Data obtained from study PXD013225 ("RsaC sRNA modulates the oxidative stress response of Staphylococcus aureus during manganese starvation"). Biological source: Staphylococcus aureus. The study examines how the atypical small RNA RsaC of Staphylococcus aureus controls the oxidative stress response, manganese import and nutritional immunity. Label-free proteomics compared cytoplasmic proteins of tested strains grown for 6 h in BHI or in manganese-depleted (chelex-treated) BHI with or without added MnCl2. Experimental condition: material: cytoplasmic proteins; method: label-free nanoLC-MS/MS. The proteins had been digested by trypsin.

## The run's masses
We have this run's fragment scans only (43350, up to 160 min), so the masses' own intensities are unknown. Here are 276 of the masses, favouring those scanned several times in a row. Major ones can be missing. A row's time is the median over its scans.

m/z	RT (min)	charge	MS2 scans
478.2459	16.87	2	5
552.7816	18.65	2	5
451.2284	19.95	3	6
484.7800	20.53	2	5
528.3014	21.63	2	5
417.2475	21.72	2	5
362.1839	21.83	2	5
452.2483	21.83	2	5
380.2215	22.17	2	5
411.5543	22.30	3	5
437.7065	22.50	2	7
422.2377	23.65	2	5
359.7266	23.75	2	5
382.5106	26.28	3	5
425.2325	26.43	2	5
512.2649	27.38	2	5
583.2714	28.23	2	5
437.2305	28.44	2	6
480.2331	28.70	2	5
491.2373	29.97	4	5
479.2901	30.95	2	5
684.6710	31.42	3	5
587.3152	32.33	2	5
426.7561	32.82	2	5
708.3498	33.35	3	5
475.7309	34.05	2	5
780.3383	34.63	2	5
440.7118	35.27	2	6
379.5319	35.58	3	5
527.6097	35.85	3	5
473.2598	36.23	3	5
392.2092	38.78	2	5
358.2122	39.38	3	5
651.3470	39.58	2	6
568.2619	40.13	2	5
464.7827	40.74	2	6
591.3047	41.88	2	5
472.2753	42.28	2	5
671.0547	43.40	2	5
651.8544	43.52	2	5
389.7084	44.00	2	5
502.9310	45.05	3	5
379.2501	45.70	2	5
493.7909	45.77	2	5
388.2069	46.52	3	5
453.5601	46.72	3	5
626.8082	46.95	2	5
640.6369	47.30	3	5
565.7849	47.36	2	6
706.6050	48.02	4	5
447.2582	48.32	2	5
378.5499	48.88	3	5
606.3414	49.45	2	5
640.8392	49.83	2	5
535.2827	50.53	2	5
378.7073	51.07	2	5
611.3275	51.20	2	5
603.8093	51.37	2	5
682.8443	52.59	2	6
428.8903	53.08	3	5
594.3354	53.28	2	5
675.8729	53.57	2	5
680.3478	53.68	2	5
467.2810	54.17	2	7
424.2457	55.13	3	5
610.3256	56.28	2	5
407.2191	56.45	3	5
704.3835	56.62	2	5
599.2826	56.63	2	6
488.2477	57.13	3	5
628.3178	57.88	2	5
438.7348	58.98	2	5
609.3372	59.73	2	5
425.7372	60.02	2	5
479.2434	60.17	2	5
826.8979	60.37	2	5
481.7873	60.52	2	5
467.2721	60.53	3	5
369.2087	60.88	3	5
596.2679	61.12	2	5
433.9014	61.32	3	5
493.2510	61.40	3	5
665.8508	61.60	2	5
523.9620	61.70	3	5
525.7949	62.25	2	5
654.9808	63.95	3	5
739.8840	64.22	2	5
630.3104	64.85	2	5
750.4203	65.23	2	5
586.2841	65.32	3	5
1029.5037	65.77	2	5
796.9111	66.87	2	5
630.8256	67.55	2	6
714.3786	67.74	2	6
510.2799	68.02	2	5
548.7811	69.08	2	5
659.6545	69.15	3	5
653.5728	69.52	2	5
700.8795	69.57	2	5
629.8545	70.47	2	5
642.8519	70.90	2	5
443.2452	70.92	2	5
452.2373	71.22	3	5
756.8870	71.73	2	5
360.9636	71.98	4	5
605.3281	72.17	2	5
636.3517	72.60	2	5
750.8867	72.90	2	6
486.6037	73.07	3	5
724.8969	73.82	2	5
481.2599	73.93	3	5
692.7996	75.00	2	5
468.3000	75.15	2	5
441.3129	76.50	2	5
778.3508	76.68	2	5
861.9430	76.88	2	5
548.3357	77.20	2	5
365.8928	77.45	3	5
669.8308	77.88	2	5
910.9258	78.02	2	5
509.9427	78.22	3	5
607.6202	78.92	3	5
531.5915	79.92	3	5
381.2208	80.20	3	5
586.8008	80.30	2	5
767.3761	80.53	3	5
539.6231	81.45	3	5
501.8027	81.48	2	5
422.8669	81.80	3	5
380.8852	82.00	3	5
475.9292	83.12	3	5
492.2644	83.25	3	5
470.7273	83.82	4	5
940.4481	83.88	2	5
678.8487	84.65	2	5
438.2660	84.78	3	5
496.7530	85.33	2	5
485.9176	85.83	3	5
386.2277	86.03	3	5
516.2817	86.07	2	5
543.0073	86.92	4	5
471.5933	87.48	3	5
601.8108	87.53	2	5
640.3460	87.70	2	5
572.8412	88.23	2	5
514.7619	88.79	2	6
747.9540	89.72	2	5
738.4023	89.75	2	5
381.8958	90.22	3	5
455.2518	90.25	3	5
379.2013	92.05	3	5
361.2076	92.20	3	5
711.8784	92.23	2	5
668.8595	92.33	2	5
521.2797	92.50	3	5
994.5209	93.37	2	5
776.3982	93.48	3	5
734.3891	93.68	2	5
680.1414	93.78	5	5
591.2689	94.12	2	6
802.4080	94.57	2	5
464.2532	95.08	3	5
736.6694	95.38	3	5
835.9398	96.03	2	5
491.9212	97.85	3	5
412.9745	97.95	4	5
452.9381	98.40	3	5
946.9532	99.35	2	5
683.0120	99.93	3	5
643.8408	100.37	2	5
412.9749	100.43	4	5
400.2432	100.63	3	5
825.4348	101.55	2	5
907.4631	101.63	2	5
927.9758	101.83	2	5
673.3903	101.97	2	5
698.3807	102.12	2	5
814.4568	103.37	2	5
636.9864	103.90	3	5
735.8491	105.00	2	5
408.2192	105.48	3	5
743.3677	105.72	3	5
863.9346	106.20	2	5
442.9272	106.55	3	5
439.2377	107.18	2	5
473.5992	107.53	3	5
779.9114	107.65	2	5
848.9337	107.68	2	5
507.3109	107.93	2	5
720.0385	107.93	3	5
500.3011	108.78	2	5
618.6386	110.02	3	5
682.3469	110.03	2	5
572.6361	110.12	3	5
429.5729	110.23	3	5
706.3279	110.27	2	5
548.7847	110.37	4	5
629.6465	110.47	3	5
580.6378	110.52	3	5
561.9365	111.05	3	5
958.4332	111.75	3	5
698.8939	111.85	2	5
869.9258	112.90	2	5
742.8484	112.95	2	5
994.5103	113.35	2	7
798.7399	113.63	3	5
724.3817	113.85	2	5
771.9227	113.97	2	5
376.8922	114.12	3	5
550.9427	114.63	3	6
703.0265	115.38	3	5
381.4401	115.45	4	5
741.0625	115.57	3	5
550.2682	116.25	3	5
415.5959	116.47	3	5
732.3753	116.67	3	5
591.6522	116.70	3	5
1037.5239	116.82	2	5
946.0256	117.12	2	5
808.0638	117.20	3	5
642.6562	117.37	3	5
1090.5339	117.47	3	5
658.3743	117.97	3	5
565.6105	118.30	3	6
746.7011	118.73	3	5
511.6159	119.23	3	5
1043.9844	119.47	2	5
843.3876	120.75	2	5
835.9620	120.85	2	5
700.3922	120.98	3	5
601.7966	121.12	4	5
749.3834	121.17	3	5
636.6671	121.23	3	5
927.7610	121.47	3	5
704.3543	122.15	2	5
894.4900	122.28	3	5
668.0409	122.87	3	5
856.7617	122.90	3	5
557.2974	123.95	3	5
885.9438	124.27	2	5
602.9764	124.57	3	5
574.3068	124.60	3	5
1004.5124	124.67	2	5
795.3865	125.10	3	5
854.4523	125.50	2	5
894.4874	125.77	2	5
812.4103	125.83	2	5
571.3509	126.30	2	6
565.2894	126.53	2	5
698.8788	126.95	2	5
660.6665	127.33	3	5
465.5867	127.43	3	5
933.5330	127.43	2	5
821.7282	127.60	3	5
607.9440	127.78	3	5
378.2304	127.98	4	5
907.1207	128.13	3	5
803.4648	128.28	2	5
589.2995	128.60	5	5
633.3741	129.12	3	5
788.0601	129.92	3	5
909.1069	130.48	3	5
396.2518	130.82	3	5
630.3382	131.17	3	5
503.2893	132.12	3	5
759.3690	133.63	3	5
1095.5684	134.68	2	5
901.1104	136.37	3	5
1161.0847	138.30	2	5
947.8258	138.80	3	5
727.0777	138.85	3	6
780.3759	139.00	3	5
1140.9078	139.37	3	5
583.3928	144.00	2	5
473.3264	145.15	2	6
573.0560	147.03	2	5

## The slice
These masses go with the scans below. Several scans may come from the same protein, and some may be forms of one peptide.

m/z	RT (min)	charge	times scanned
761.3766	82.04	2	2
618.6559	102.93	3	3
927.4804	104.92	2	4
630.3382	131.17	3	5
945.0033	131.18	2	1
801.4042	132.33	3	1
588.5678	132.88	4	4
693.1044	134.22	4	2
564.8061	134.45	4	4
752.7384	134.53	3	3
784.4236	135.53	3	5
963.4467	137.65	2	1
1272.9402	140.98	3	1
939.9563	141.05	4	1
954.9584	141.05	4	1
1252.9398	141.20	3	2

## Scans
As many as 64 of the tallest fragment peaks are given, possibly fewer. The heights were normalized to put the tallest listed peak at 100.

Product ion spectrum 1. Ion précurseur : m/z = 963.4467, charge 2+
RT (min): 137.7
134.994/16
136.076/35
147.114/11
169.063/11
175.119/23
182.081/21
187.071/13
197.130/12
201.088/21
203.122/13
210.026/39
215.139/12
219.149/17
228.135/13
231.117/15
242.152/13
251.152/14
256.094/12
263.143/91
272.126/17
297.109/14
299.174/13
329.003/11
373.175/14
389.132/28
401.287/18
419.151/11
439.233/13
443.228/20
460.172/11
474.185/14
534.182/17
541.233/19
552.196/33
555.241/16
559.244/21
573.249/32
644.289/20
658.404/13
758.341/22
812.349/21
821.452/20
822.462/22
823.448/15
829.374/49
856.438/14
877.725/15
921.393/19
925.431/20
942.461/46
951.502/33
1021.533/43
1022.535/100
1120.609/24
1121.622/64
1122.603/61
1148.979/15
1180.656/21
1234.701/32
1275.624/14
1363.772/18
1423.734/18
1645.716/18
Ranking:
- AEASDVANAIYDGTDAVML (99%)
From: Pyruvate kinase (pyk, Q99TG5)
Matched peaks:
263.14 y2
829.37 b9
942.46 b10
136.08 imm Y
573.25 b6
389.13 int(DGTD)
758.34 b8
201.09 b2
812.35 b9-17
925.43 b10-17
644.29 b7
272.13 b3
555.24 b6-18
373.18 int(ASDV)
474.19 b5
299.17 int(NAI)

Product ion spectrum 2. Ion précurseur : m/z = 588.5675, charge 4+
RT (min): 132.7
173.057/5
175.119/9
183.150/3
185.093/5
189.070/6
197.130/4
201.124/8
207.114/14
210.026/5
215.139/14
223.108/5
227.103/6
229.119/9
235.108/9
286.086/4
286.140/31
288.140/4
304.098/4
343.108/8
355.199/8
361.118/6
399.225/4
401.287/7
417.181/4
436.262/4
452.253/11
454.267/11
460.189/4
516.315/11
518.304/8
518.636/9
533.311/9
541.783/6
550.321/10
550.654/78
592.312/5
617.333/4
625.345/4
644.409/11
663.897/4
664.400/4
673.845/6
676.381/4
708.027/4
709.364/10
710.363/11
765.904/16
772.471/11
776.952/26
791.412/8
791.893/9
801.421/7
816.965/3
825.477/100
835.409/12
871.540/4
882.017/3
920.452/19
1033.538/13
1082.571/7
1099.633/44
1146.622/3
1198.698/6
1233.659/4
Ranking:
- GDMGVEIPPEKVPMVQKDLIR (99%)
From: Pyruvate kinase (pyk, Q99TG5)
Matched peaks:
825.48 y14^2
550.65 y14^3
1099.63 y9
286.14 int(GVE)
776.95 y13^2
516.32 y4
772.47 y6
454.27 int(PEKV)
644.41 y5
452.25 int(PPEK)
550.32 y9^2
175.12 y1
229.12 int(VE)
518.64 y13^3 isotope
355.20 int(PEK)
201.12 int(VE-28)
518.30 y13^3
343.11 b4-18
401.29 y3
1198.70 y10
189.07 int(MG)
361.12 b4
227.10 int(PE)
173.06 b2
664.40 y11^2 isotope
399.23 int(GVEI)
663.90 y11^2
288.14 int(MGV)
417.18 int(MGVE)
304.10 b3
197.13 int(VP)
460.19 b5
871.54 y7
286.09 b3-18
816.97 y14-17^2
882.02 y15^2

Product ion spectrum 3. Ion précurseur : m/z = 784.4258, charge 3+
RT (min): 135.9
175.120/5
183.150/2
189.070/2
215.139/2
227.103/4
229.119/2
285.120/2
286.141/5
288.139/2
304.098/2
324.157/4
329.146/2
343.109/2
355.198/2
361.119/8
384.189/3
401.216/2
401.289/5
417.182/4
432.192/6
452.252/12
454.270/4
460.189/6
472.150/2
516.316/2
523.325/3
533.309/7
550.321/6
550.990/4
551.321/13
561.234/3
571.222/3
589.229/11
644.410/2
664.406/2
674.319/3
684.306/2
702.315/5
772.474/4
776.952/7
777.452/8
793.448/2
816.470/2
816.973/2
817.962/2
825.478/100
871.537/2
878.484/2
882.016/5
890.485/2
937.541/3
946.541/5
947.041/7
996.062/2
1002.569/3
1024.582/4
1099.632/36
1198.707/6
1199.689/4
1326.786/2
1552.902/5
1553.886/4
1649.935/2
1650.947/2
The same neutral mass as scan 2, at another charge, but 3 min later. The peaks in common include scan 2's y6, y7, y9, y9^2, y10, y13^2, y14^2 and y15^2.
Ranking:
- GDMGVEIPPEKVPMVQKDLIR (90%)
From: Pyruvate kinase (pyk, Q99TG5)
Matched peaks:
825.48 y14^2
1099.63 y9
551.32 int(PPEKV)
452.25 int(PPEK)
589.23 b6
361.12 b4
777.45 y13^2 isotope
776.95 y13^2
947.04 y16^2 isotope
1198.71 y10
460.19 b5
432.19 a5
550.32 y9^2
882.02 y15^2
1552.90 y13
702.32 b7
175.12 y1
286.14 int(GVE)
946.54 y16^2
401.29 y3
417.18 int(MGVE)
1024.58 y18^2
454.27 int(PEKV)
324.16 int(PPE)
772.47 y6
227.10 int(PE)
937.54 y16-18^2
1002.57 y8
571.22 b6-18
674.32 a7
561.23 a6
644.41 y5
343.11 b4-18
355.20 int(PEK)
1326.79 y11
871.54 y7
288.14 int(MGV)
816.97 y14-17^2
229.12 int(VE)
189.07 int(MG)
1650.95 y14 isotope
516.32 y4
816.47 y14-18^2
684.31 b7-18
1649.94 y14
996.06 y17^2
304.10 b3

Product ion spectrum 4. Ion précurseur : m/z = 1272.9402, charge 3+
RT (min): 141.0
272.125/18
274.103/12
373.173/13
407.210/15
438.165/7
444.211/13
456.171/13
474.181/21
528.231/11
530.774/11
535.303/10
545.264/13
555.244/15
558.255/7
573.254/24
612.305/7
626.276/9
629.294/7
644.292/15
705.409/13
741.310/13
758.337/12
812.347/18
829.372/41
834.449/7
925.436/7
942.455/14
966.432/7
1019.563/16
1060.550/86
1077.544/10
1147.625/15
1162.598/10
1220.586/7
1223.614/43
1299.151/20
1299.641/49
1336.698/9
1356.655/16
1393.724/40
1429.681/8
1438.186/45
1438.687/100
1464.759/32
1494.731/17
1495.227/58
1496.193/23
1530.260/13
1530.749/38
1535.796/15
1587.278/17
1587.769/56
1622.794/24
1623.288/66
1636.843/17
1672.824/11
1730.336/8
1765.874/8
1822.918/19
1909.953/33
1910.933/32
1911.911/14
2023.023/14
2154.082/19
Relative to scan 1, this peptide measures about 1890.92 Da heavier. The peaks in common include scan 1's b3, b5, b6, b7, b8, b9 and b10. Shifted by that mass: scan 1's y2 to 2154.08 (y20 here).
Ranking:
- AEASDVANAIYDGTDAVMLSGETAAGLYPEEAVKTMR (99%)
From: Pyruvate kinase (pyk, Q99TG5)
Matched peaks:
1438.69 y27^2 isotope
1060.55 y9
1623.29 y31^2 isotope
1587.77 y30^2 isotope
1299.64 y25^2 isotope
1438.19 y27^2
1223.61 y10
829.37 b9
1393.72 y12
1530.75 y29^2 isotope
1909.95 y18
1464.76 y13
573.25 b6
1622.79 y31^2
474.18 b5
1299.15 y25^2
1822.92 y17
2154.08 y20
272.13 b3
812.35 b9-17
1636.84 y15
1494.73 y28^2
1587.28 y30^2
1356.66 y26^2
1535.80 y14
644.29 b7
407.21 y3
555.24 b6-18
2023.02 y19
942.46 b10
1530.26 y29^2
741.31 b8-17
705.41 y6
456.17 b5-18
373.17 int(ASDV)
758.34 b8
274.10 int(ASD)
530.77 y9^2
1162.60 y22^2
1077.54 y20^2
535.30 y4
626.28 b7-18
1336.70 y11
1429.68 y27-17^2
1765.87 y16
612.31 y10^2
925.44 b10-17
834.45 y7

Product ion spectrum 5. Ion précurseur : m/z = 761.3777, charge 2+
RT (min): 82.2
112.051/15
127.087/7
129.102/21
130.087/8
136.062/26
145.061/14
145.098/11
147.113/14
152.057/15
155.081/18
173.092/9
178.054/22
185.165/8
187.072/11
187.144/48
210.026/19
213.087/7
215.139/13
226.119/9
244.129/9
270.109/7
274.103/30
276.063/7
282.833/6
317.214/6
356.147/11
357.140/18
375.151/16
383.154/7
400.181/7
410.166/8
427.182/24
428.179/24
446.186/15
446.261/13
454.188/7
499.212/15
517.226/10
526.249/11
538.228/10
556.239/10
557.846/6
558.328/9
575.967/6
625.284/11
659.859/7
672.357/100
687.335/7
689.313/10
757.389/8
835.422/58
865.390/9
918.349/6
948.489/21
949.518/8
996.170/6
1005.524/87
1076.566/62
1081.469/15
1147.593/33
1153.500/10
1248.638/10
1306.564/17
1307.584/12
Ranking:
- SGETAAGLYPEEAVK (99%)
From: Pyruvate kinase (pyk, Q99TG5)
Matched peaks:
672.36 y6
1005.52 y9
1076.57 y10
835.42 y7
1147.59 y11
274.10 b3
428.18 b5-18
427.18 int(PEEA)
129.10 y1-18
155.08 int(TA-18)
357.14 b4-18
375.15 b4
499.21 b6-18
446.19 b5
147.11 y1
145.06 b2
446.26 y4
187.07 int(GE)
145.10 int(TA-28)
356.15 int(PEE)
526.25 int(PEEAV)
1248.64 y12
556.24 b7-18
517.23 b6
244.13 int(TAA)
226.12 int(TAA-18)
173.09 int(TA)
130.09 y1-17
687.34 b8
317.21 y3

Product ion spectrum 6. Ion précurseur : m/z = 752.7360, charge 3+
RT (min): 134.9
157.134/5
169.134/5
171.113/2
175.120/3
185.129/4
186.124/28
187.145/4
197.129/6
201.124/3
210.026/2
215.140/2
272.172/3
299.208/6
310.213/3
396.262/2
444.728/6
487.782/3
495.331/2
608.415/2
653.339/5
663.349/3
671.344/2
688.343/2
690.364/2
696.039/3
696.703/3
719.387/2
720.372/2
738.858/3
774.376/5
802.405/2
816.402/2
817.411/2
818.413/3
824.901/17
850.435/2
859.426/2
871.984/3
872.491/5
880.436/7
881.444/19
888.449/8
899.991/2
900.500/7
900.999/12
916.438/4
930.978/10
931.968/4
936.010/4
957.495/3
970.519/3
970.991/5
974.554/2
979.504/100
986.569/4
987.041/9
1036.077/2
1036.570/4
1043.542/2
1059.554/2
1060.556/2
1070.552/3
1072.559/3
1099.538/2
Ranking:
- LGKPVITATQMLDSMQRNPR (99%)
From: Pyruvate kinase (pyk, Q99TG5)
Matched peaks:
979.50 y17^2
186.12 int(GK)
881.44 y15^2
824.90 y14^2
930.98 y16^2
888.45 y7
444.73 y7^2
197.13 int(PV)
299.21 b3
169.13 int(PV-28)
774.38 y13^2
653.34 y17^3
970.99 y17-17^2
187.15 int(IT-28)
738.86 y12^2
310.21 int(PVI)
175.12 y1
272.17 y2
696.04 y18^3
1099.54 y9-17
495.33 b5
215.14 int(IT)
719.39 b14-18^2
608.42 b6
171.11 b2
396.26 b4
1043.54 y18^2

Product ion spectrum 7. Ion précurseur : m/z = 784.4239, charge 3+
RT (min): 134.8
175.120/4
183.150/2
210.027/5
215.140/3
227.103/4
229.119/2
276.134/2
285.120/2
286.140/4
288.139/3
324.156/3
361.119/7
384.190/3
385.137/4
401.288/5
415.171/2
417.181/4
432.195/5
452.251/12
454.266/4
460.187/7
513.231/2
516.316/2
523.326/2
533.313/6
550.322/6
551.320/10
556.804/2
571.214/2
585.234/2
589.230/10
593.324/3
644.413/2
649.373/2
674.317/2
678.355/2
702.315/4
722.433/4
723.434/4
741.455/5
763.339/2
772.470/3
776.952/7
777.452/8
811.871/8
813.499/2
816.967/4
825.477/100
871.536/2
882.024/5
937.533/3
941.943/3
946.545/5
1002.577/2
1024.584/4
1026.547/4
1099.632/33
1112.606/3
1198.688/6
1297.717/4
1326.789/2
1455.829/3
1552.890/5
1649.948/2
Same precursor as scan 3. Shared peaks include scan 3's y11, y13, y13^2, y14, y14^2, y15^2, y16^2 and y18^2.
Ranking:
- GDMGVEIPPEKVPMVQKDLIR (99%)
From: Pyruvate kinase (pyk, Q99TG5)
Matched peaks:
825.48 y14^2
1099.63 y9
452.25 int(PPEK)
551.32 int(PPEKV)
589.23 b6
777.45 y13^2 isotope
361.12 b4
776.95 y13^2
460.19 b5
1198.69 y10
550.32 y9^2
946.55 y16^2
1552.89 y13
882.02 y15^2
432.20 a5
401.29 y3
286.14 int(GVE)
175.12 y1
816.97 y14-17^2
702.32 b7
227.10 int(PE)
1024.58 y18^2
454.27 int(PEKV)
417.18 int(MGVE)
937.53 y16-18^2
324.16 int(PPE)
772.47 y6
288.14 int(MGV)
1455.83 y12
1326.79 y11
516.32 y4
871.54 y7
644.41 y5
1002.58 y8
1649.95 y14
674.32 a7
229.12 int(VE)
571.21 b6-18

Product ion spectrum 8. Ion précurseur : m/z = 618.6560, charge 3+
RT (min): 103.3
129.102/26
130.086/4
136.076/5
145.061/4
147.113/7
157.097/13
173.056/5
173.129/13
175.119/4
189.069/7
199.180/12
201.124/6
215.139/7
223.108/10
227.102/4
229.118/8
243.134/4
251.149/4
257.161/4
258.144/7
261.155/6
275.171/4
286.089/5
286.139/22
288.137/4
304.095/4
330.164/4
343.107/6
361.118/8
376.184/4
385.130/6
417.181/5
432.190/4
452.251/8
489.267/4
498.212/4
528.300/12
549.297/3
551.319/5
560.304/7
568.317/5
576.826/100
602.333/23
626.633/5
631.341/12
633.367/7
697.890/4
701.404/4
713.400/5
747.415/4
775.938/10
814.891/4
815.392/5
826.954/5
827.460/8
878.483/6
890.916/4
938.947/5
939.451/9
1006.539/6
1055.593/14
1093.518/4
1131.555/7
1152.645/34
Compared with scan 2, the neutral mass is about 497.29 Da lighter. Shared peaks include that scan's b2, b3 and b4. Shifted by that mass, divided by the ion's charge: that scan's y5 to 147.11 (y1 here), y6 to 275.17 (y2 here), y9 to 602.33 (y5 here), y10 to 701.40 (y6 here), y13^2 to 528.30 (y9^2 here).
Ranking:
- GDMGVEIPPEKVPMVQK (99%)
From: Pyruvate kinase (pyk, Q99TG5)
Matched peaks:
576.83 y10^2
1152.65 y10
129.10 y1-18
602.33 y5
286.14 int(GVE)
1055.59 y9
157.10 int(GV)
528.30 y9^2
775.94 y14^2
229.12 int(VE)
361.12 b4
452.25 int(PPEK)
258.14 y2-17
215.14 int(EI-28)
633.37 y11^2
147.11 y1
189.07 int(MG)
343.11 b4-18
201.12 int(VE-28)
173.06 b2
551.32 int(PPEKV)
417.18 int(MGVE)
568.32 y10-17^2
286.09 b3-18
227.10 int(PE)
701.40 y6
304.10 b3
275.17 y2
697.89 y12^2
257.16 y2-18
130.09 y1-17
243.13 int(EI)
145.06 a2
288.14 int(MGV)

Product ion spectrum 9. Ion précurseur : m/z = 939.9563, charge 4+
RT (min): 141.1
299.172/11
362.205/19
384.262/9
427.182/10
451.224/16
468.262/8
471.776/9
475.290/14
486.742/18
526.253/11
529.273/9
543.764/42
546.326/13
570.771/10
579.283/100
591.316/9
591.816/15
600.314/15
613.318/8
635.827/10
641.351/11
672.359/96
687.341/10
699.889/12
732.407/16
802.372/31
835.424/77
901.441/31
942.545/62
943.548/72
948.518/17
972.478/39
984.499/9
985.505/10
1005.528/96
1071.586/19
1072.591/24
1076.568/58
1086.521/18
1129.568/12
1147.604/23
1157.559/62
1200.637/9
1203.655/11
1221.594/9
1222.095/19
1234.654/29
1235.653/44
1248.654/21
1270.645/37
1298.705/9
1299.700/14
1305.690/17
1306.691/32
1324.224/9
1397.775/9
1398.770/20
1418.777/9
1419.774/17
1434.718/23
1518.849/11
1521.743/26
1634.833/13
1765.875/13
Against scan 5, the neutral mass is about 2235.06 Da heavier. Recurring here: that scan's y6, y7, y9, y10, y11 and y12.
Ranking:
- ATRAEASDVANAIYDGTDAVMLSGETAAGLYPEEAVK (99%)
From: Pyruvate kinase (pyk, Q99TG5)
Matched peaks:
579.28 b12^2
1005.53 y9
672.36 y6
835.42 y7
1157.56 b12
1076.57 y10
543.76 b11^2
972.48 b10
1270.65 b13
802.37 b8
901.44 b9
1521.74 y15
1434.72 y14
1147.60 y11
1248.65 y12
486.74 b10^2
1086.52 b11
451.22 b9^2
600.31 b6
1765.88 y17
1634.83 y16
1129.57 a12
526.25 int(PEEAV)
299.17 int(NAI)
635.83 b13^2
570.77 b12-17^2
687.34 b7
427.18 int(PEEA)
529.27 b5

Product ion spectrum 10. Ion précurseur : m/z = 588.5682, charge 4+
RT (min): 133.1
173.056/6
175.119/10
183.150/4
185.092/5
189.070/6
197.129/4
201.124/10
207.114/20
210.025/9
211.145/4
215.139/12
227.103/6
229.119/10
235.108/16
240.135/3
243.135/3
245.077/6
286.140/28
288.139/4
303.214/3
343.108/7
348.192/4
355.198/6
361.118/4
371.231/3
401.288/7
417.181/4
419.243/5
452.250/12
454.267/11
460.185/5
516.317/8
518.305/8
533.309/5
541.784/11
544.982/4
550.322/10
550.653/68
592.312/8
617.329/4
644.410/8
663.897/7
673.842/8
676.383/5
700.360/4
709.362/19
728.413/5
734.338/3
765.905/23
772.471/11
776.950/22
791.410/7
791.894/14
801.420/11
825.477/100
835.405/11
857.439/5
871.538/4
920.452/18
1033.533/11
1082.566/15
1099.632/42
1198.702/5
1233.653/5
The same precursor as scan 2 and at about the same time. Recurring here: that scan's y9, y9^2, y10, y11^2, y13^2, y13^3, y14^2 and y14^3.
Ranking:
- GDMGVEIPPEKVPMVQKDLIR (99%)
From: Pyruvate kinase (pyk, Q99TG5)
Matched peaks:
825.48 y14^2
550.65 y14^3
1099.63 y9
286.14 int(GVE)
776.95 y13^2
215.14 int(EI-28)
452.25 int(PPEK)
454.27 int(PEKV)
772.47 y6
229.12 int(VE)
175.12 y1
550.32 y9^2
201.12 int(VE-28)
518.31 y13^3
644.41 y5
516.32 y4
663.90 y11^2
401.29 y3
343.11 b4-18
355.20 int(PEK)
189.07 int(MG)
173.06 b2
227.10 int(PE)
1198.70 y10
460.19 b5
361.12 b4
197.13 int(VP)
417.18 int(MGVE)
211.15 int(IP)
183.15 int(IP-28)
871.54 y7
288.14 int(MGV)
243.14 int(EI)

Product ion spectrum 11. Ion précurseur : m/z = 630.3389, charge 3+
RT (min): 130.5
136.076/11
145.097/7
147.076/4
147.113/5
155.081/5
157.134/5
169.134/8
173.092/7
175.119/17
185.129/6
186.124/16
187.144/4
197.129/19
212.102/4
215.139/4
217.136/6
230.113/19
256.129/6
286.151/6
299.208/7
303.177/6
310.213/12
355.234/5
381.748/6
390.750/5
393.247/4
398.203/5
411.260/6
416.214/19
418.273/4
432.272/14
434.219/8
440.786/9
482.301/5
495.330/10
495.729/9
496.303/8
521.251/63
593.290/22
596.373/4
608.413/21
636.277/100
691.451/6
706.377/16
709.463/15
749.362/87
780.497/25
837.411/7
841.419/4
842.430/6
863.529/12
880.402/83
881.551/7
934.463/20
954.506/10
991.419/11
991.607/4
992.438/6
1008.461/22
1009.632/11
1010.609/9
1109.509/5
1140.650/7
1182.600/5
Compared with scan 6, the neutral mass is about 367.19 Da lighter. Shared peaks include scan 6's b3, b5, b6 and y1. Moved by the same mass: that scan's y7 to 521.25 (y4 here).
Ranking:
- LGKPVITATQMLDSMQR (99%)
From: Pyruvate kinase (pyk, Q99TG5)
Matched peaks:
636.28 y5
749.36 y6
880.40 y7
521.25 y4
780.50 b8
1008.46 y8
608.41 b6
230.11 int(TQ)
197.13 int(PV)
175.12 y1
186.12 int(GK)
709.46 b7
432.27 b9-18^2
310.21 int(PVI)
863.53 b9-18
495.33 b5
495.73 y8-18^2
434.22 y3
169.13 int(PV-28)
496.30 b10-18^2
299.21 b3
173.09 int(TA)
881.55 b9
145.10 int(TA-28)
1140.65 b11
411.26 int(PVIT)
303.18 y2
381.75 b8-18^2
286.15 y2-17
691.45 b7-18
482.30 int(PVITA)
155.08 int(TA-18)
390.75 b8^2
355.23 b7^2
1109.51 y9
212.10 int(TQ-18)
215.14 int(IT)
187.14 int(IT-28)

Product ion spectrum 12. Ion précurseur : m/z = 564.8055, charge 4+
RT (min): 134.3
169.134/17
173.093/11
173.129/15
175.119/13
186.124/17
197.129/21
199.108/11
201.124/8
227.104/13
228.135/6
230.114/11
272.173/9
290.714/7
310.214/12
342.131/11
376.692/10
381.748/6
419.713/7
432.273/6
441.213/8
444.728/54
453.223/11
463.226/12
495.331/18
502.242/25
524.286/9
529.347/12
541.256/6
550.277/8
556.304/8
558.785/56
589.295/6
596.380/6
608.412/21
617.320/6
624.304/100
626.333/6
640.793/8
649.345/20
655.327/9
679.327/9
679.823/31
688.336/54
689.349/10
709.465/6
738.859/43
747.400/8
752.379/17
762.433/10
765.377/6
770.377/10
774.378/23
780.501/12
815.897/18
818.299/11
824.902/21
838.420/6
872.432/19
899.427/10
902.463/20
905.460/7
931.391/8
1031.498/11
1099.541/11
Same neutral mass as scan 6, in a different charge state. The peaks in common include scan 6's b5, b6, y1, y2, y7^2, y12^2, y13^2 and y14^2.
Ranking:
- LGKPVITATQMLDSMQRNPR (99%)
From: Pyruvate kinase (pyk, Q99TG5)
Matched peaks:
624.30 y10^2
558.79 y9^2
688.34 y11^2
444.73 y7^2
738.86 y12^2
679.82 y11-17^2
502.24 y8^2
774.38 y13^2
608.41 b6
824.90 y14^2
197.13 int(PV)
872.43 y15-18^2
815.90 y14-18^2
495.33 b5
186.12 int(GK)
169.13 int(PV-28)
175.12 y1
780.50 b8
310.21 int(PVI)
173.09 int(TA)
230.11 int(TQ)
1099.54 y9-17
679.33 y11-18^2
272.17 y2
709.47 b7
765.38 y13-18^2
381.75 b8-18^2
432.27 b9-18^2

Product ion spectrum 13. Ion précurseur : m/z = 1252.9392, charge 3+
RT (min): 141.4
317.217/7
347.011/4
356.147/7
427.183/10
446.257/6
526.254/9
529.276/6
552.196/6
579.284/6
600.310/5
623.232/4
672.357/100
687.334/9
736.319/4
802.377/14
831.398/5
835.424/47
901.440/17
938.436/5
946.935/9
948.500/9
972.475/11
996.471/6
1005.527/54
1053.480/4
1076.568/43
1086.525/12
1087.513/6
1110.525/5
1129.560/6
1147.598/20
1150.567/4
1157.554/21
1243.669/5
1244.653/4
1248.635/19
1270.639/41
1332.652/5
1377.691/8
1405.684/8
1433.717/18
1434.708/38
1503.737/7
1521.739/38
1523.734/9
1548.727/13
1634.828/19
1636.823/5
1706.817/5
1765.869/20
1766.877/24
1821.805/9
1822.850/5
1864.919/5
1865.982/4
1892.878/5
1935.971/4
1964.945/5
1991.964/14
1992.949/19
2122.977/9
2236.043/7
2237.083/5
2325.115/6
The same neutral mass as scan 9, in a different charge state and at about the same time. The peaks in common include scan 9's y9, y10, y11, y12, y14, y15, y16 and y17.
Ranking:
- ATRAEASDVANAIYDGTDAVMLSGETAAGLYPEEAVK (99%)
From: Pyruvate kinase (pyk, Q99TG5)
Matched peaks:
672.36 y6
1005.53 y9
835.42 y7
1076.57 y10
1270.64 b13
1521.74 y15
1434.71 y14
1766.88 y17 isotope
1157.55 b12
1765.87 y17
1147.60 y11
1248.64 y12
1634.83 y16
1433.72 b14
901.44 b9
802.38 b8
1991.96 b20
1548.73 b15
1086.53 b11
972.48 b10
427.18 int(PEEA)
1821.81 b18
526.25 int(PEEAV)
948.50 y8
2122.98 b21
946.94 b19^2
687.33 b7
1377.69 y13
2236.04 b22
356.15 int(PEE)
317.22 y3
1503.74 y15-18
996.47 b20^2
446.26 y4
579.28 b12^2
1129.56 a12
529.28 b5
938.44 b19-17^2
1706.82 b17
1864.92 y18
600.31 b6
1892.88 b19
1935.97 y19
1053.48 b21-17^2

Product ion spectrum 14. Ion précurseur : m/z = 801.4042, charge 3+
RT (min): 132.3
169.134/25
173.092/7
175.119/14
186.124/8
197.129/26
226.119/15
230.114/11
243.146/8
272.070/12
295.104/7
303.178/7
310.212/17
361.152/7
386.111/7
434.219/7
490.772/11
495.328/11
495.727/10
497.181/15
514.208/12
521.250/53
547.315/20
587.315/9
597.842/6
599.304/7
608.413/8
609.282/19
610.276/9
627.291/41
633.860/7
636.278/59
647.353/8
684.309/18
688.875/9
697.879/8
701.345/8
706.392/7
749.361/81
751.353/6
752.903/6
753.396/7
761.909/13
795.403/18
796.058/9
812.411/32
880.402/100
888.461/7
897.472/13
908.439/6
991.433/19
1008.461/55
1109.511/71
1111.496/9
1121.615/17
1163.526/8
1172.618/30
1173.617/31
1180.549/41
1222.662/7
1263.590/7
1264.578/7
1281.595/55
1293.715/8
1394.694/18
Against scan 11, the neutral mass is about 513.20 Da heavier. The peaks in common include that scan's y2, y3, y4, y5, y6, y7, y8 and y9. Shifted by that mass, divided by the ion's charge: scan 11's b3 to 812.41 (b7 here), b6 to 1121.62 (b10 here), b7 to 1222.66 (b11 here), b8^2 to 647.35 (b12^2 here).
Ranking:
- [Gln->pyro-Glu]-QC[Carbamidomethyl]NKLGKPVITATQMLDSMQR (99%)
From: Pyruvate kinase (pyk, Q99TG5)
Matched peaks:
880.40 y7
749.36 y6
1109.51 y9
636.28 y5
1008.46 y8
1281.60 y11
521.25 y4
1180.55 y10
627.29 b5
812.41 b7
197.13 int(PV)
169.13 int(PV-28)
609.28 b5-18
991.43 y8-17
684.31 b6
795.40 precursor-18^3
1121.62 b10
310.21 int(PVI)
497.18 b4-17
175.12 y1
761.91 b14^2
514.21 b4
272.07 b2
230.11 int(TQ)
495.73 y8-18^2
688.88 b13-18^2
186.12 int(GK)
243.15 int(NK)
647.35 b12^2
697.88 b13^2
1163.53 y10-17
888.46 y16^2
386.11 b3
434.22 y3
173.09 int(TA)
361.15 int(TQM)
1264.58 y11-17
1263.59 y11-18
753.40 b14-17^2
303.18 y2
1222.66 b11
752.90 b14-18^2

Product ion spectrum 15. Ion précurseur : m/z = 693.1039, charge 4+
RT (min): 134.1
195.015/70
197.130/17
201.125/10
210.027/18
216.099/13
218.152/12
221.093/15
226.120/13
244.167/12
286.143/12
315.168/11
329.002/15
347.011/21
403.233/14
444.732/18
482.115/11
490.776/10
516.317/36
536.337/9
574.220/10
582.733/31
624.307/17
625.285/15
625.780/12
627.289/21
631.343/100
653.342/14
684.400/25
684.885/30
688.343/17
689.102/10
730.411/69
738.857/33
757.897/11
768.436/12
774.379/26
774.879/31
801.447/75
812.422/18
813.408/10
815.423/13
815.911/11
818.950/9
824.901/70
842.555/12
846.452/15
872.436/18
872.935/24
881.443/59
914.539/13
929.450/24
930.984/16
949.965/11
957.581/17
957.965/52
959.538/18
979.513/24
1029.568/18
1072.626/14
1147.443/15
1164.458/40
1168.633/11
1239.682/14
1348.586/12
Against scan 12, the neutral mass is about 513.19 Da heavier. Recurring here: scan 12's y7^2, y10^2, y11^2, y12^2, y13^2 and y14^2.
Ranking:
- [Gln->pyro-Glu]-QC[Carbamidomethyl]NKLGKPVITATQMLDSMQRNPR (90%)
From: Pyruvate kinase (pyk, Q99TG5)
Matched peaks:
824.90 y14^2
881.44 y15^2
738.86 y12^2
774.88 y13^2 isotope
774.38 y13^2
872.94 y15-17^2
979.51 y17^2
627.29 b5
812.42 b7
872.44 y15-18^2
444.73 y7^2
624.31 y10^2
688.34 y11^2
930.98 y16^2
653.34 y17^3
815.91 y14-18^2
Probably mixed in: YGNNDDRVDDIAVDLVER, charge 3, m/z 693.33; its peaks: b2 221.09, y3 403.23, y4 516.32, y5 631.34, y6 730.41, y7 801.45, y8 914.54, y9 1029.57, b10 1164.46, b12 1348.59

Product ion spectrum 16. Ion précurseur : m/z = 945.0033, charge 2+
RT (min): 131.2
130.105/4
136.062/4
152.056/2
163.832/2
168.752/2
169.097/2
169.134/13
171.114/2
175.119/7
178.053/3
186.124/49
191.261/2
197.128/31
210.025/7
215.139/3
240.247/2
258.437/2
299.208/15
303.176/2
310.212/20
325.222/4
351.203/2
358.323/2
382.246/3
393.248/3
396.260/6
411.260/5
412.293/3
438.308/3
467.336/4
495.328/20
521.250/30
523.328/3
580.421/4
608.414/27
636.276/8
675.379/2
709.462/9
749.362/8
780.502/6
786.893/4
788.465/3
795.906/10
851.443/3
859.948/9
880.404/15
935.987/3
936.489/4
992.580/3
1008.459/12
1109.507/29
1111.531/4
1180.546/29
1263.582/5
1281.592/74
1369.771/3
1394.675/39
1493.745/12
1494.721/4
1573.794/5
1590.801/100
Same neutral mass as scan 11, at another charge. Shared peaks include that scan's y1, y2, y4, y5, y6, y7, y8 and y9.
Ranking:
- LGKPVITATQMLDSMQR (99%)
From: Pyruvate kinase (pyk, Q99TG5)
Matched peaks:
1590.80 y14
1281.59 y11
186.12 int(GK)
1394.68 y12
197.13 int(PV)
521.25 y4
1180.55 y10
1109.51 y9
608.41 b6
495.33 b5
310.21 int(PVI)
299.21 b3
880.40 y7
169.13 int(PV-28)
1493.75 y13
1008.46 y8
795.91 y14^2
709.46 b7
859.95 y15^2
749.36 y6
636.28 y5
175.12 y1
396.26 b4
780.50 b8
411.26 int(PVIT)
1263.58 y11-18
936.49 precursor-17^2
786.89 y14-18^2
580.42 a6
467.34 a5
325.22 int(KPV)
851.44 y15-17^2
438.31 int(KPVI)
382.25 int(GKPV)
992.58 b10-17
215.14 int(IT)
303.18 y2
171.11 b2

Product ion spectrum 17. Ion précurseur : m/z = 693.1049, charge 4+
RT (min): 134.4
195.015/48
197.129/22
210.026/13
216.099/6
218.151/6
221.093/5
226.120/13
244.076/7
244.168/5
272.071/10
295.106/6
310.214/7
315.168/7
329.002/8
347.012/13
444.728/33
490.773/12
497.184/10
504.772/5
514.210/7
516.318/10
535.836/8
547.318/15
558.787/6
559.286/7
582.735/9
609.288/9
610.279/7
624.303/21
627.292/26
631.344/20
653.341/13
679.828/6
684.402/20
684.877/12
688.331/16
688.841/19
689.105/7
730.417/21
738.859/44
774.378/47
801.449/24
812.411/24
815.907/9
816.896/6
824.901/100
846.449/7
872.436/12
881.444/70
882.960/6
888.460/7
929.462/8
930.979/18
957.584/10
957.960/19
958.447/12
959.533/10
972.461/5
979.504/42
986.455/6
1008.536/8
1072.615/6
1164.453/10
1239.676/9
Same precursor as scan 15 and at about the same time. Recurring here: that scan's y11^2, y12^2, y13^2, y14^2, y15^2, y16^2, y17^2 and y17^3.
Ranking:
- [Gln->pyro-Glu]-QC[Carbamidomethyl]NKLGKPVITATQMLDSMQRNPR (99%)
From: Pyruvate kinase (pyk, Q99TG5)
Matched peaks:
824.90 y14^2
881.44 y15^2
774.38 y13^2
738.86 y12^2
979.50 y17^2
444.73 y7^2
627.29 b5
812.41 b7
197.13 int(PV)
624.30 y10^2
930.98 y16^2
688.33 y11^2
653.34 y17^3
872.44 y15-18^2
497.18 b4-17
272.07 b2
609.29 b5-18
1008.54 b9
244.08 a2
310.21 int(PVI)
514.21 b4
559.29 y9^2 isotope
986.46 y8-17
679.83 y11-17^2
558.79 y9^2
504.77 b9^2

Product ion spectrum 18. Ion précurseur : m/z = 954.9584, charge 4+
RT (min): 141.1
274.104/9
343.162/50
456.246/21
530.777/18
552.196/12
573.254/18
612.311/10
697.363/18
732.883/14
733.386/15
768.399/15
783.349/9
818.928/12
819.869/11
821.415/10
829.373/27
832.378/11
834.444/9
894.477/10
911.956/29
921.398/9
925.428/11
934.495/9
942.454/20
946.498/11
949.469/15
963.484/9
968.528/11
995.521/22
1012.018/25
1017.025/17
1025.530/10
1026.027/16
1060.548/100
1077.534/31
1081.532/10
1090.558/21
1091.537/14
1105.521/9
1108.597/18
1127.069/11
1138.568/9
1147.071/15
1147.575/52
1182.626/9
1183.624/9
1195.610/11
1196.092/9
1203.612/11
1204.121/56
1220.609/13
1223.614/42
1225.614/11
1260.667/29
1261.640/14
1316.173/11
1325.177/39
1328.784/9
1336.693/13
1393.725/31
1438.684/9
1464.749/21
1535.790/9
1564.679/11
The same neutral mass as scan 4, in a different charge state and at about the same time. Recurring here: that scan's y9^2, y10, y10^2, y11, y12, y13, y14 and y20^2.
Ranking:
- AEASDVANAIYDGTDAVMLSGETAAGLYPEEAVKTMR (90%)
From: Pyruvate kinase (pyk, Q99TG5)
Matched peaks:
1060.55 y9
1223.61 y10
1393.73 y12
1077.53 y20^2
911.96 y17^2
829.37 b9
1012.02 y19^2
1464.75 y13
942.45 b10
530.78 y9^2
697.36 y12^2
573.25 b6
733.39 y13^2 isotope
768.40 y14^2
732.88 y13^2
1336.69 y11
818.93 y15^2
925.43 b10-17
1564.68 b16
1127.07 y21^2
612.31 y10^2
274.10 int(ASD)
1105.52 b11
1535.79 y14
963.48 y8
834.44 y7
Probably mixed in: NVEILNEDETTQTALQKLFGEIAER, charge 3, m/z 954.49; its peaks: b3 343.16, b4 456.25, y7 821.42, y8 934.50

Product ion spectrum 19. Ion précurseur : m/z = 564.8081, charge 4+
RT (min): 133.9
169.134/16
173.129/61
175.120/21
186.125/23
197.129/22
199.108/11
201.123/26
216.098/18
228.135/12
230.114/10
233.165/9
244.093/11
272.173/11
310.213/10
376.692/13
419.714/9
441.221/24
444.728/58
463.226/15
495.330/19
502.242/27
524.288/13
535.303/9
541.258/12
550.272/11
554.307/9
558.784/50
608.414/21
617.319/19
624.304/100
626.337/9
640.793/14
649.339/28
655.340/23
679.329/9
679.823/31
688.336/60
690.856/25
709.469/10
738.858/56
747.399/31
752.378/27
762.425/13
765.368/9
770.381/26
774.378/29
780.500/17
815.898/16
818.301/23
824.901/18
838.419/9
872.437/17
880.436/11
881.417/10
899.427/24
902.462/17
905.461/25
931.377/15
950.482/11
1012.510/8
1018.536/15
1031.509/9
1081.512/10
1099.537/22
Same precursor as scan 12 and at about the same time. The peaks in common include that scan's y7^2, y8^2, y9^2, y10^2, y11^2, y12^2, y13^2 and y14^2.
Ranking:
- LGKPVITATQMLDSMQRNPR (90%)
From: Pyruvate kinase (pyk, Q99TG5)
Matched peaks:
624.30 y10^2
688.34 y11^2
444.73 y7^2
738.86 y12^2
558.78 y9^2
679.82 y11-17^2
774.38 y13^2
502.24 y8^2
186.13 int(GK)
1099.54 y9-17
197.13 int(PV)
175.12 y1
608.41 b6
495.33 b5
824.90 y14^2
872.44 y15-18^2
780.50 b8
815.90 y14-18^2
169.13 int(PV-28)
550.27 y14^3
272.17 y2
709.47 b7
310.21 int(PVI)
230.11 int(TQ)
679.33 y11-18^2
765.37 y13-18^2
Probably mixed in: INETESEKLLSLEDTLHER, charge 4, m/z 564.79; its peaks: b2 228.14, y3 441.22, y4 554.31, y6 770.38, y7 899.43, y8 1012.51

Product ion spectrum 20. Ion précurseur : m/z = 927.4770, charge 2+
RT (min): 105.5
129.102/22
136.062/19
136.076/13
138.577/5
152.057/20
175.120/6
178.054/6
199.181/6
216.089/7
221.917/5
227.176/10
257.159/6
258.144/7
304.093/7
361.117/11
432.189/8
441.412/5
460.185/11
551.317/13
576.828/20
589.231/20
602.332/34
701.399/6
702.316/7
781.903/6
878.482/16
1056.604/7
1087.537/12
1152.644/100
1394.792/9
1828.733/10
Same neutral mass as scan 8, at another charge, but 2 min later. The peaks in common include that scan's b3, b4, y5, y6, y10 and y10^2.
Ranking:
- GDMGVEIPPEKVPMVQK (90%)
From: Pyruvate kinase (pyk, Q99TG5)
Matched peaks:
1152.64 y10
602.33 y5
129.10 y1-18
589.23 b6
576.83 y10^2
551.32 int(PPEKV)
460.19 b5
361.12 b4
1394.79 y12
432.19 a5
702.32 b7
304.09 b3
258.14 y2-17
701.40 y6
257.16 y2-18

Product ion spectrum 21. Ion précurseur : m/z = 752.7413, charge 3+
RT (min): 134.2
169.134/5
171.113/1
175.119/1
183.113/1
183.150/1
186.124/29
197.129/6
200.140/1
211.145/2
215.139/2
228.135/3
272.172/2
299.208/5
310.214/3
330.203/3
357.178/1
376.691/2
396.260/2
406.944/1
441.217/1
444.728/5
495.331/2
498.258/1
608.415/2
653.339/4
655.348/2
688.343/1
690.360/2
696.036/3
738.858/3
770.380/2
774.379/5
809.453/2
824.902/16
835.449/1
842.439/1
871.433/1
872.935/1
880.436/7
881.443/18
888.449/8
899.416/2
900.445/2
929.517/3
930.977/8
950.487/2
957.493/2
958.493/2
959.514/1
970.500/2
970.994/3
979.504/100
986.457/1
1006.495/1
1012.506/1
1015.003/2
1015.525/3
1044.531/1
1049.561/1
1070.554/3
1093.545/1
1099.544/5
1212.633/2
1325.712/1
The same neutral mass as scan 19, in a different charge state and at about the same time. Recurring here: scan 19's b5, b6, y1, y2, y7^2, y12^2, y13^2 and y14^2.
Ranking:
- LGKPVITATQMLDSMQRNPR (90%)
From: Pyruvate kinase (pyk, Q99TG5)
Matched peaks:
979.50 y17^2
186.12 int(GK)
881.44 y15^2
824.90 y14^2
888.45 y7
930.98 y16^2
197.13 int(PV)
169.13 int(PV-28)
299.21 b3
1099.54 y9-17
444.73 y7^2
774.38 y13^2
653.34 y17^3
696.04 y18^3
970.99 y17-17^2
310.21 int(PVI)
738.86 y12^2
272.17 y2
495.33 b5
396.26 b4
970.50 y17-18^2
608.42 b6
215.14 int(IT)
175.12 y1
872.94 y15-17^2
986.46 y8-17
171.11 b2

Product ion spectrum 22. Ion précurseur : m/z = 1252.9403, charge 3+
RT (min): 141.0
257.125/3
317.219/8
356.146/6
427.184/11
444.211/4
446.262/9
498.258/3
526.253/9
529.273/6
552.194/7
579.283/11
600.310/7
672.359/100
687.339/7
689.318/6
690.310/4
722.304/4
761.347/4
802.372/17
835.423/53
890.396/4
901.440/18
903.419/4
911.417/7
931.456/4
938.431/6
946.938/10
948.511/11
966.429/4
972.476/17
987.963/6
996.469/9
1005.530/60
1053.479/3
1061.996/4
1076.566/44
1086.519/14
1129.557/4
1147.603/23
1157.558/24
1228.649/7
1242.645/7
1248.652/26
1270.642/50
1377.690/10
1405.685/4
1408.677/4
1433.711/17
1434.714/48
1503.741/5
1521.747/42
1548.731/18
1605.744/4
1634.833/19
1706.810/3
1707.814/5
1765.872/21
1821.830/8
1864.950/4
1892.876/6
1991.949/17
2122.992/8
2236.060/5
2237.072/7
The same neutral mass as scan 9, at another charge and at about the same time. Shared peaks include that scan's y9, y10, y11, y12, y14, y15, y16 and y17.
Ranking:
- ATRAEASDVANAIYDGTDAVMLSGETAAGLYPEEAVK (99%)
From: Pyruvate kinase (pyk, Q99TG5)
Matched peaks:
672.36 y6
1005.53 y9
835.42 y7
1270.64 b13
1434.71 y14
1076.57 y10
1521.75 y15
1248.65 y12
1157.56 b12
1147.60 y11
1765.87 y17
1634.83 y16
901.44 b9
1548.73 b15
1991.95 b20
802.37 b8
972.48 b10
1433.71 b14
1086.52 b11
948.51 y8
579.28 b12^2
427.18 int(PEEA)
1377.69 y13
946.94 b19^2
996.47 b20^2
526.25 int(PEEAV)
446.26 y4
317.22 y3
2122.99 b21
1821.83 b18
911.42 b18^2
1242.65 a13
2237.07 b22 isotope
687.34 b7
600.31 b6
938.43 b19-17^2
529.27 b5
356.15 int(PEE)
987.96 b20-17^2
1892.88 b19
1707.81 b17 isotope
1503.74 y15-18
2236.06 b22
1062.00 b21^2
1129.56 a12
1864.95 y18
1605.74 b16
257.13 int(ANA)
1053.48 b21-17^2
1706.81 b17

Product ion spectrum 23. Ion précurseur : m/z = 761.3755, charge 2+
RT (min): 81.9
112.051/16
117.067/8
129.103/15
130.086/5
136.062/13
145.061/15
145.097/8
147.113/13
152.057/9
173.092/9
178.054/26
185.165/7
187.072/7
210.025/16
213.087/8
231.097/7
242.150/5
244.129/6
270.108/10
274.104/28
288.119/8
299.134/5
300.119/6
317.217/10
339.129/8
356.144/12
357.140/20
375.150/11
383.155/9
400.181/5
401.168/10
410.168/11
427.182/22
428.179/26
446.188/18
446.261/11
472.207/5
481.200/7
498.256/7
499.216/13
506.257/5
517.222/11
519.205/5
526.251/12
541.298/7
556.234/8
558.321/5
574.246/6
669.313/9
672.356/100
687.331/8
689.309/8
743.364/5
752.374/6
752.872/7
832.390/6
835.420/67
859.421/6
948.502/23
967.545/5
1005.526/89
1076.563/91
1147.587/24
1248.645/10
The same precursor as scan 5 and at about the same time. Shared peaks include that scan's y1, y3, y4, y6, y7, y9, y10 and y12.
Ranking:
- SGETAAGLYPEEAVK (99%)
From: Pyruvate kinase (pyk, Q99TG5)
Matched peaks:
672.36 y6
1076.56 y10
1005.53 y9
835.42 y7
274.10 b3
428.18 b5-18
948.50 y8
427.18 int(PEEA)
357.14 b4-18
446.19 b5
145.06 b2
129.10 y1-18
499.22 b6-18
147.11 y1
356.14 int(PEE)
526.25 int(PEEAV)
446.26 y4
517.22 b6
375.15 b4
1248.65 y12
270.11 int(GET-18)
317.22 y3
173.09 int(TA)
556.23 b7-18
687.33 b8
213.09 int(ET-18)
288.12 int(GET)
145.10 int(TA-28)
117.07 a2
231.10 int(ET)
187.07 int(GE)
752.87 precursor-18^2 isotope
832.39 b9-18
244.13 int(TAA)
752.37 precursor-18^2
574.25 b7
130.09 y1-17
519.21 int(YPEE)
242.15 int(AGL)

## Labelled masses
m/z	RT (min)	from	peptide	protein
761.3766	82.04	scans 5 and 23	SGETAAGLYPEEAVK	pyk
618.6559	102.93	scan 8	GDMGVEIPPEKVPMVQK	pyk
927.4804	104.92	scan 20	GDMGVEIPPEKVPMVQK	pyk
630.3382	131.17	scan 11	LGKPVITATQMLDSMQR	pyk
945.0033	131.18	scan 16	LGKPVITATQMLDSMQR	pyk
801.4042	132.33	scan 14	[Gln->pyro-Glu]-QC[Carbamidomethyl]NKLGKPVITATQMLDSMQR	pyk
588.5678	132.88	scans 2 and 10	GDMGVEIPPEKVPMVQKDLIR	pyk
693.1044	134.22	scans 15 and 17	[Gln->pyro-Glu]-QC[Carbamidomethyl]NKLGKPVITATQMLDSMQRNPR	pyk
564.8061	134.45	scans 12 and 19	LGKPVITATQMLDSMQRNPR	pyk
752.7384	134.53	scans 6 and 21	LGKPVITATQMLDSMQRNPR	pyk
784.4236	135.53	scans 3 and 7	GDMGVEIPPEKVPMVQKDLIR	pyk
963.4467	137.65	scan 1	AEASDVANAIYDGTDAVML	pyk
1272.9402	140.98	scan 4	AEASDVANAIYDGTDAVMLSGETAAGLYPEEAVKTMR	pyk
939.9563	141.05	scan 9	ATRAEASDVANAIYDGTDAVMLSGETAAGLYPEEAVK	pyk
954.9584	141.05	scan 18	AEASDVANAIYDGTDAVMLSGETAAGLYPEEAVKTMR	pyk
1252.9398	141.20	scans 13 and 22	ATRAEASDVANAIYDGTDAVMLSGETAAGLYPEEAVK	pyk

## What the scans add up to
- Scans 1, 2, 3, 4, 5, 6, 7, 8, 9, 10, 11, 12, 13, 14, 15, 16, 17, 18, 19, 20, 21, 22 and 23: 10 peptides of Pyruvate kinase (pyk, Q99TG5). These scans cover residues 244-328 of its 585 residues.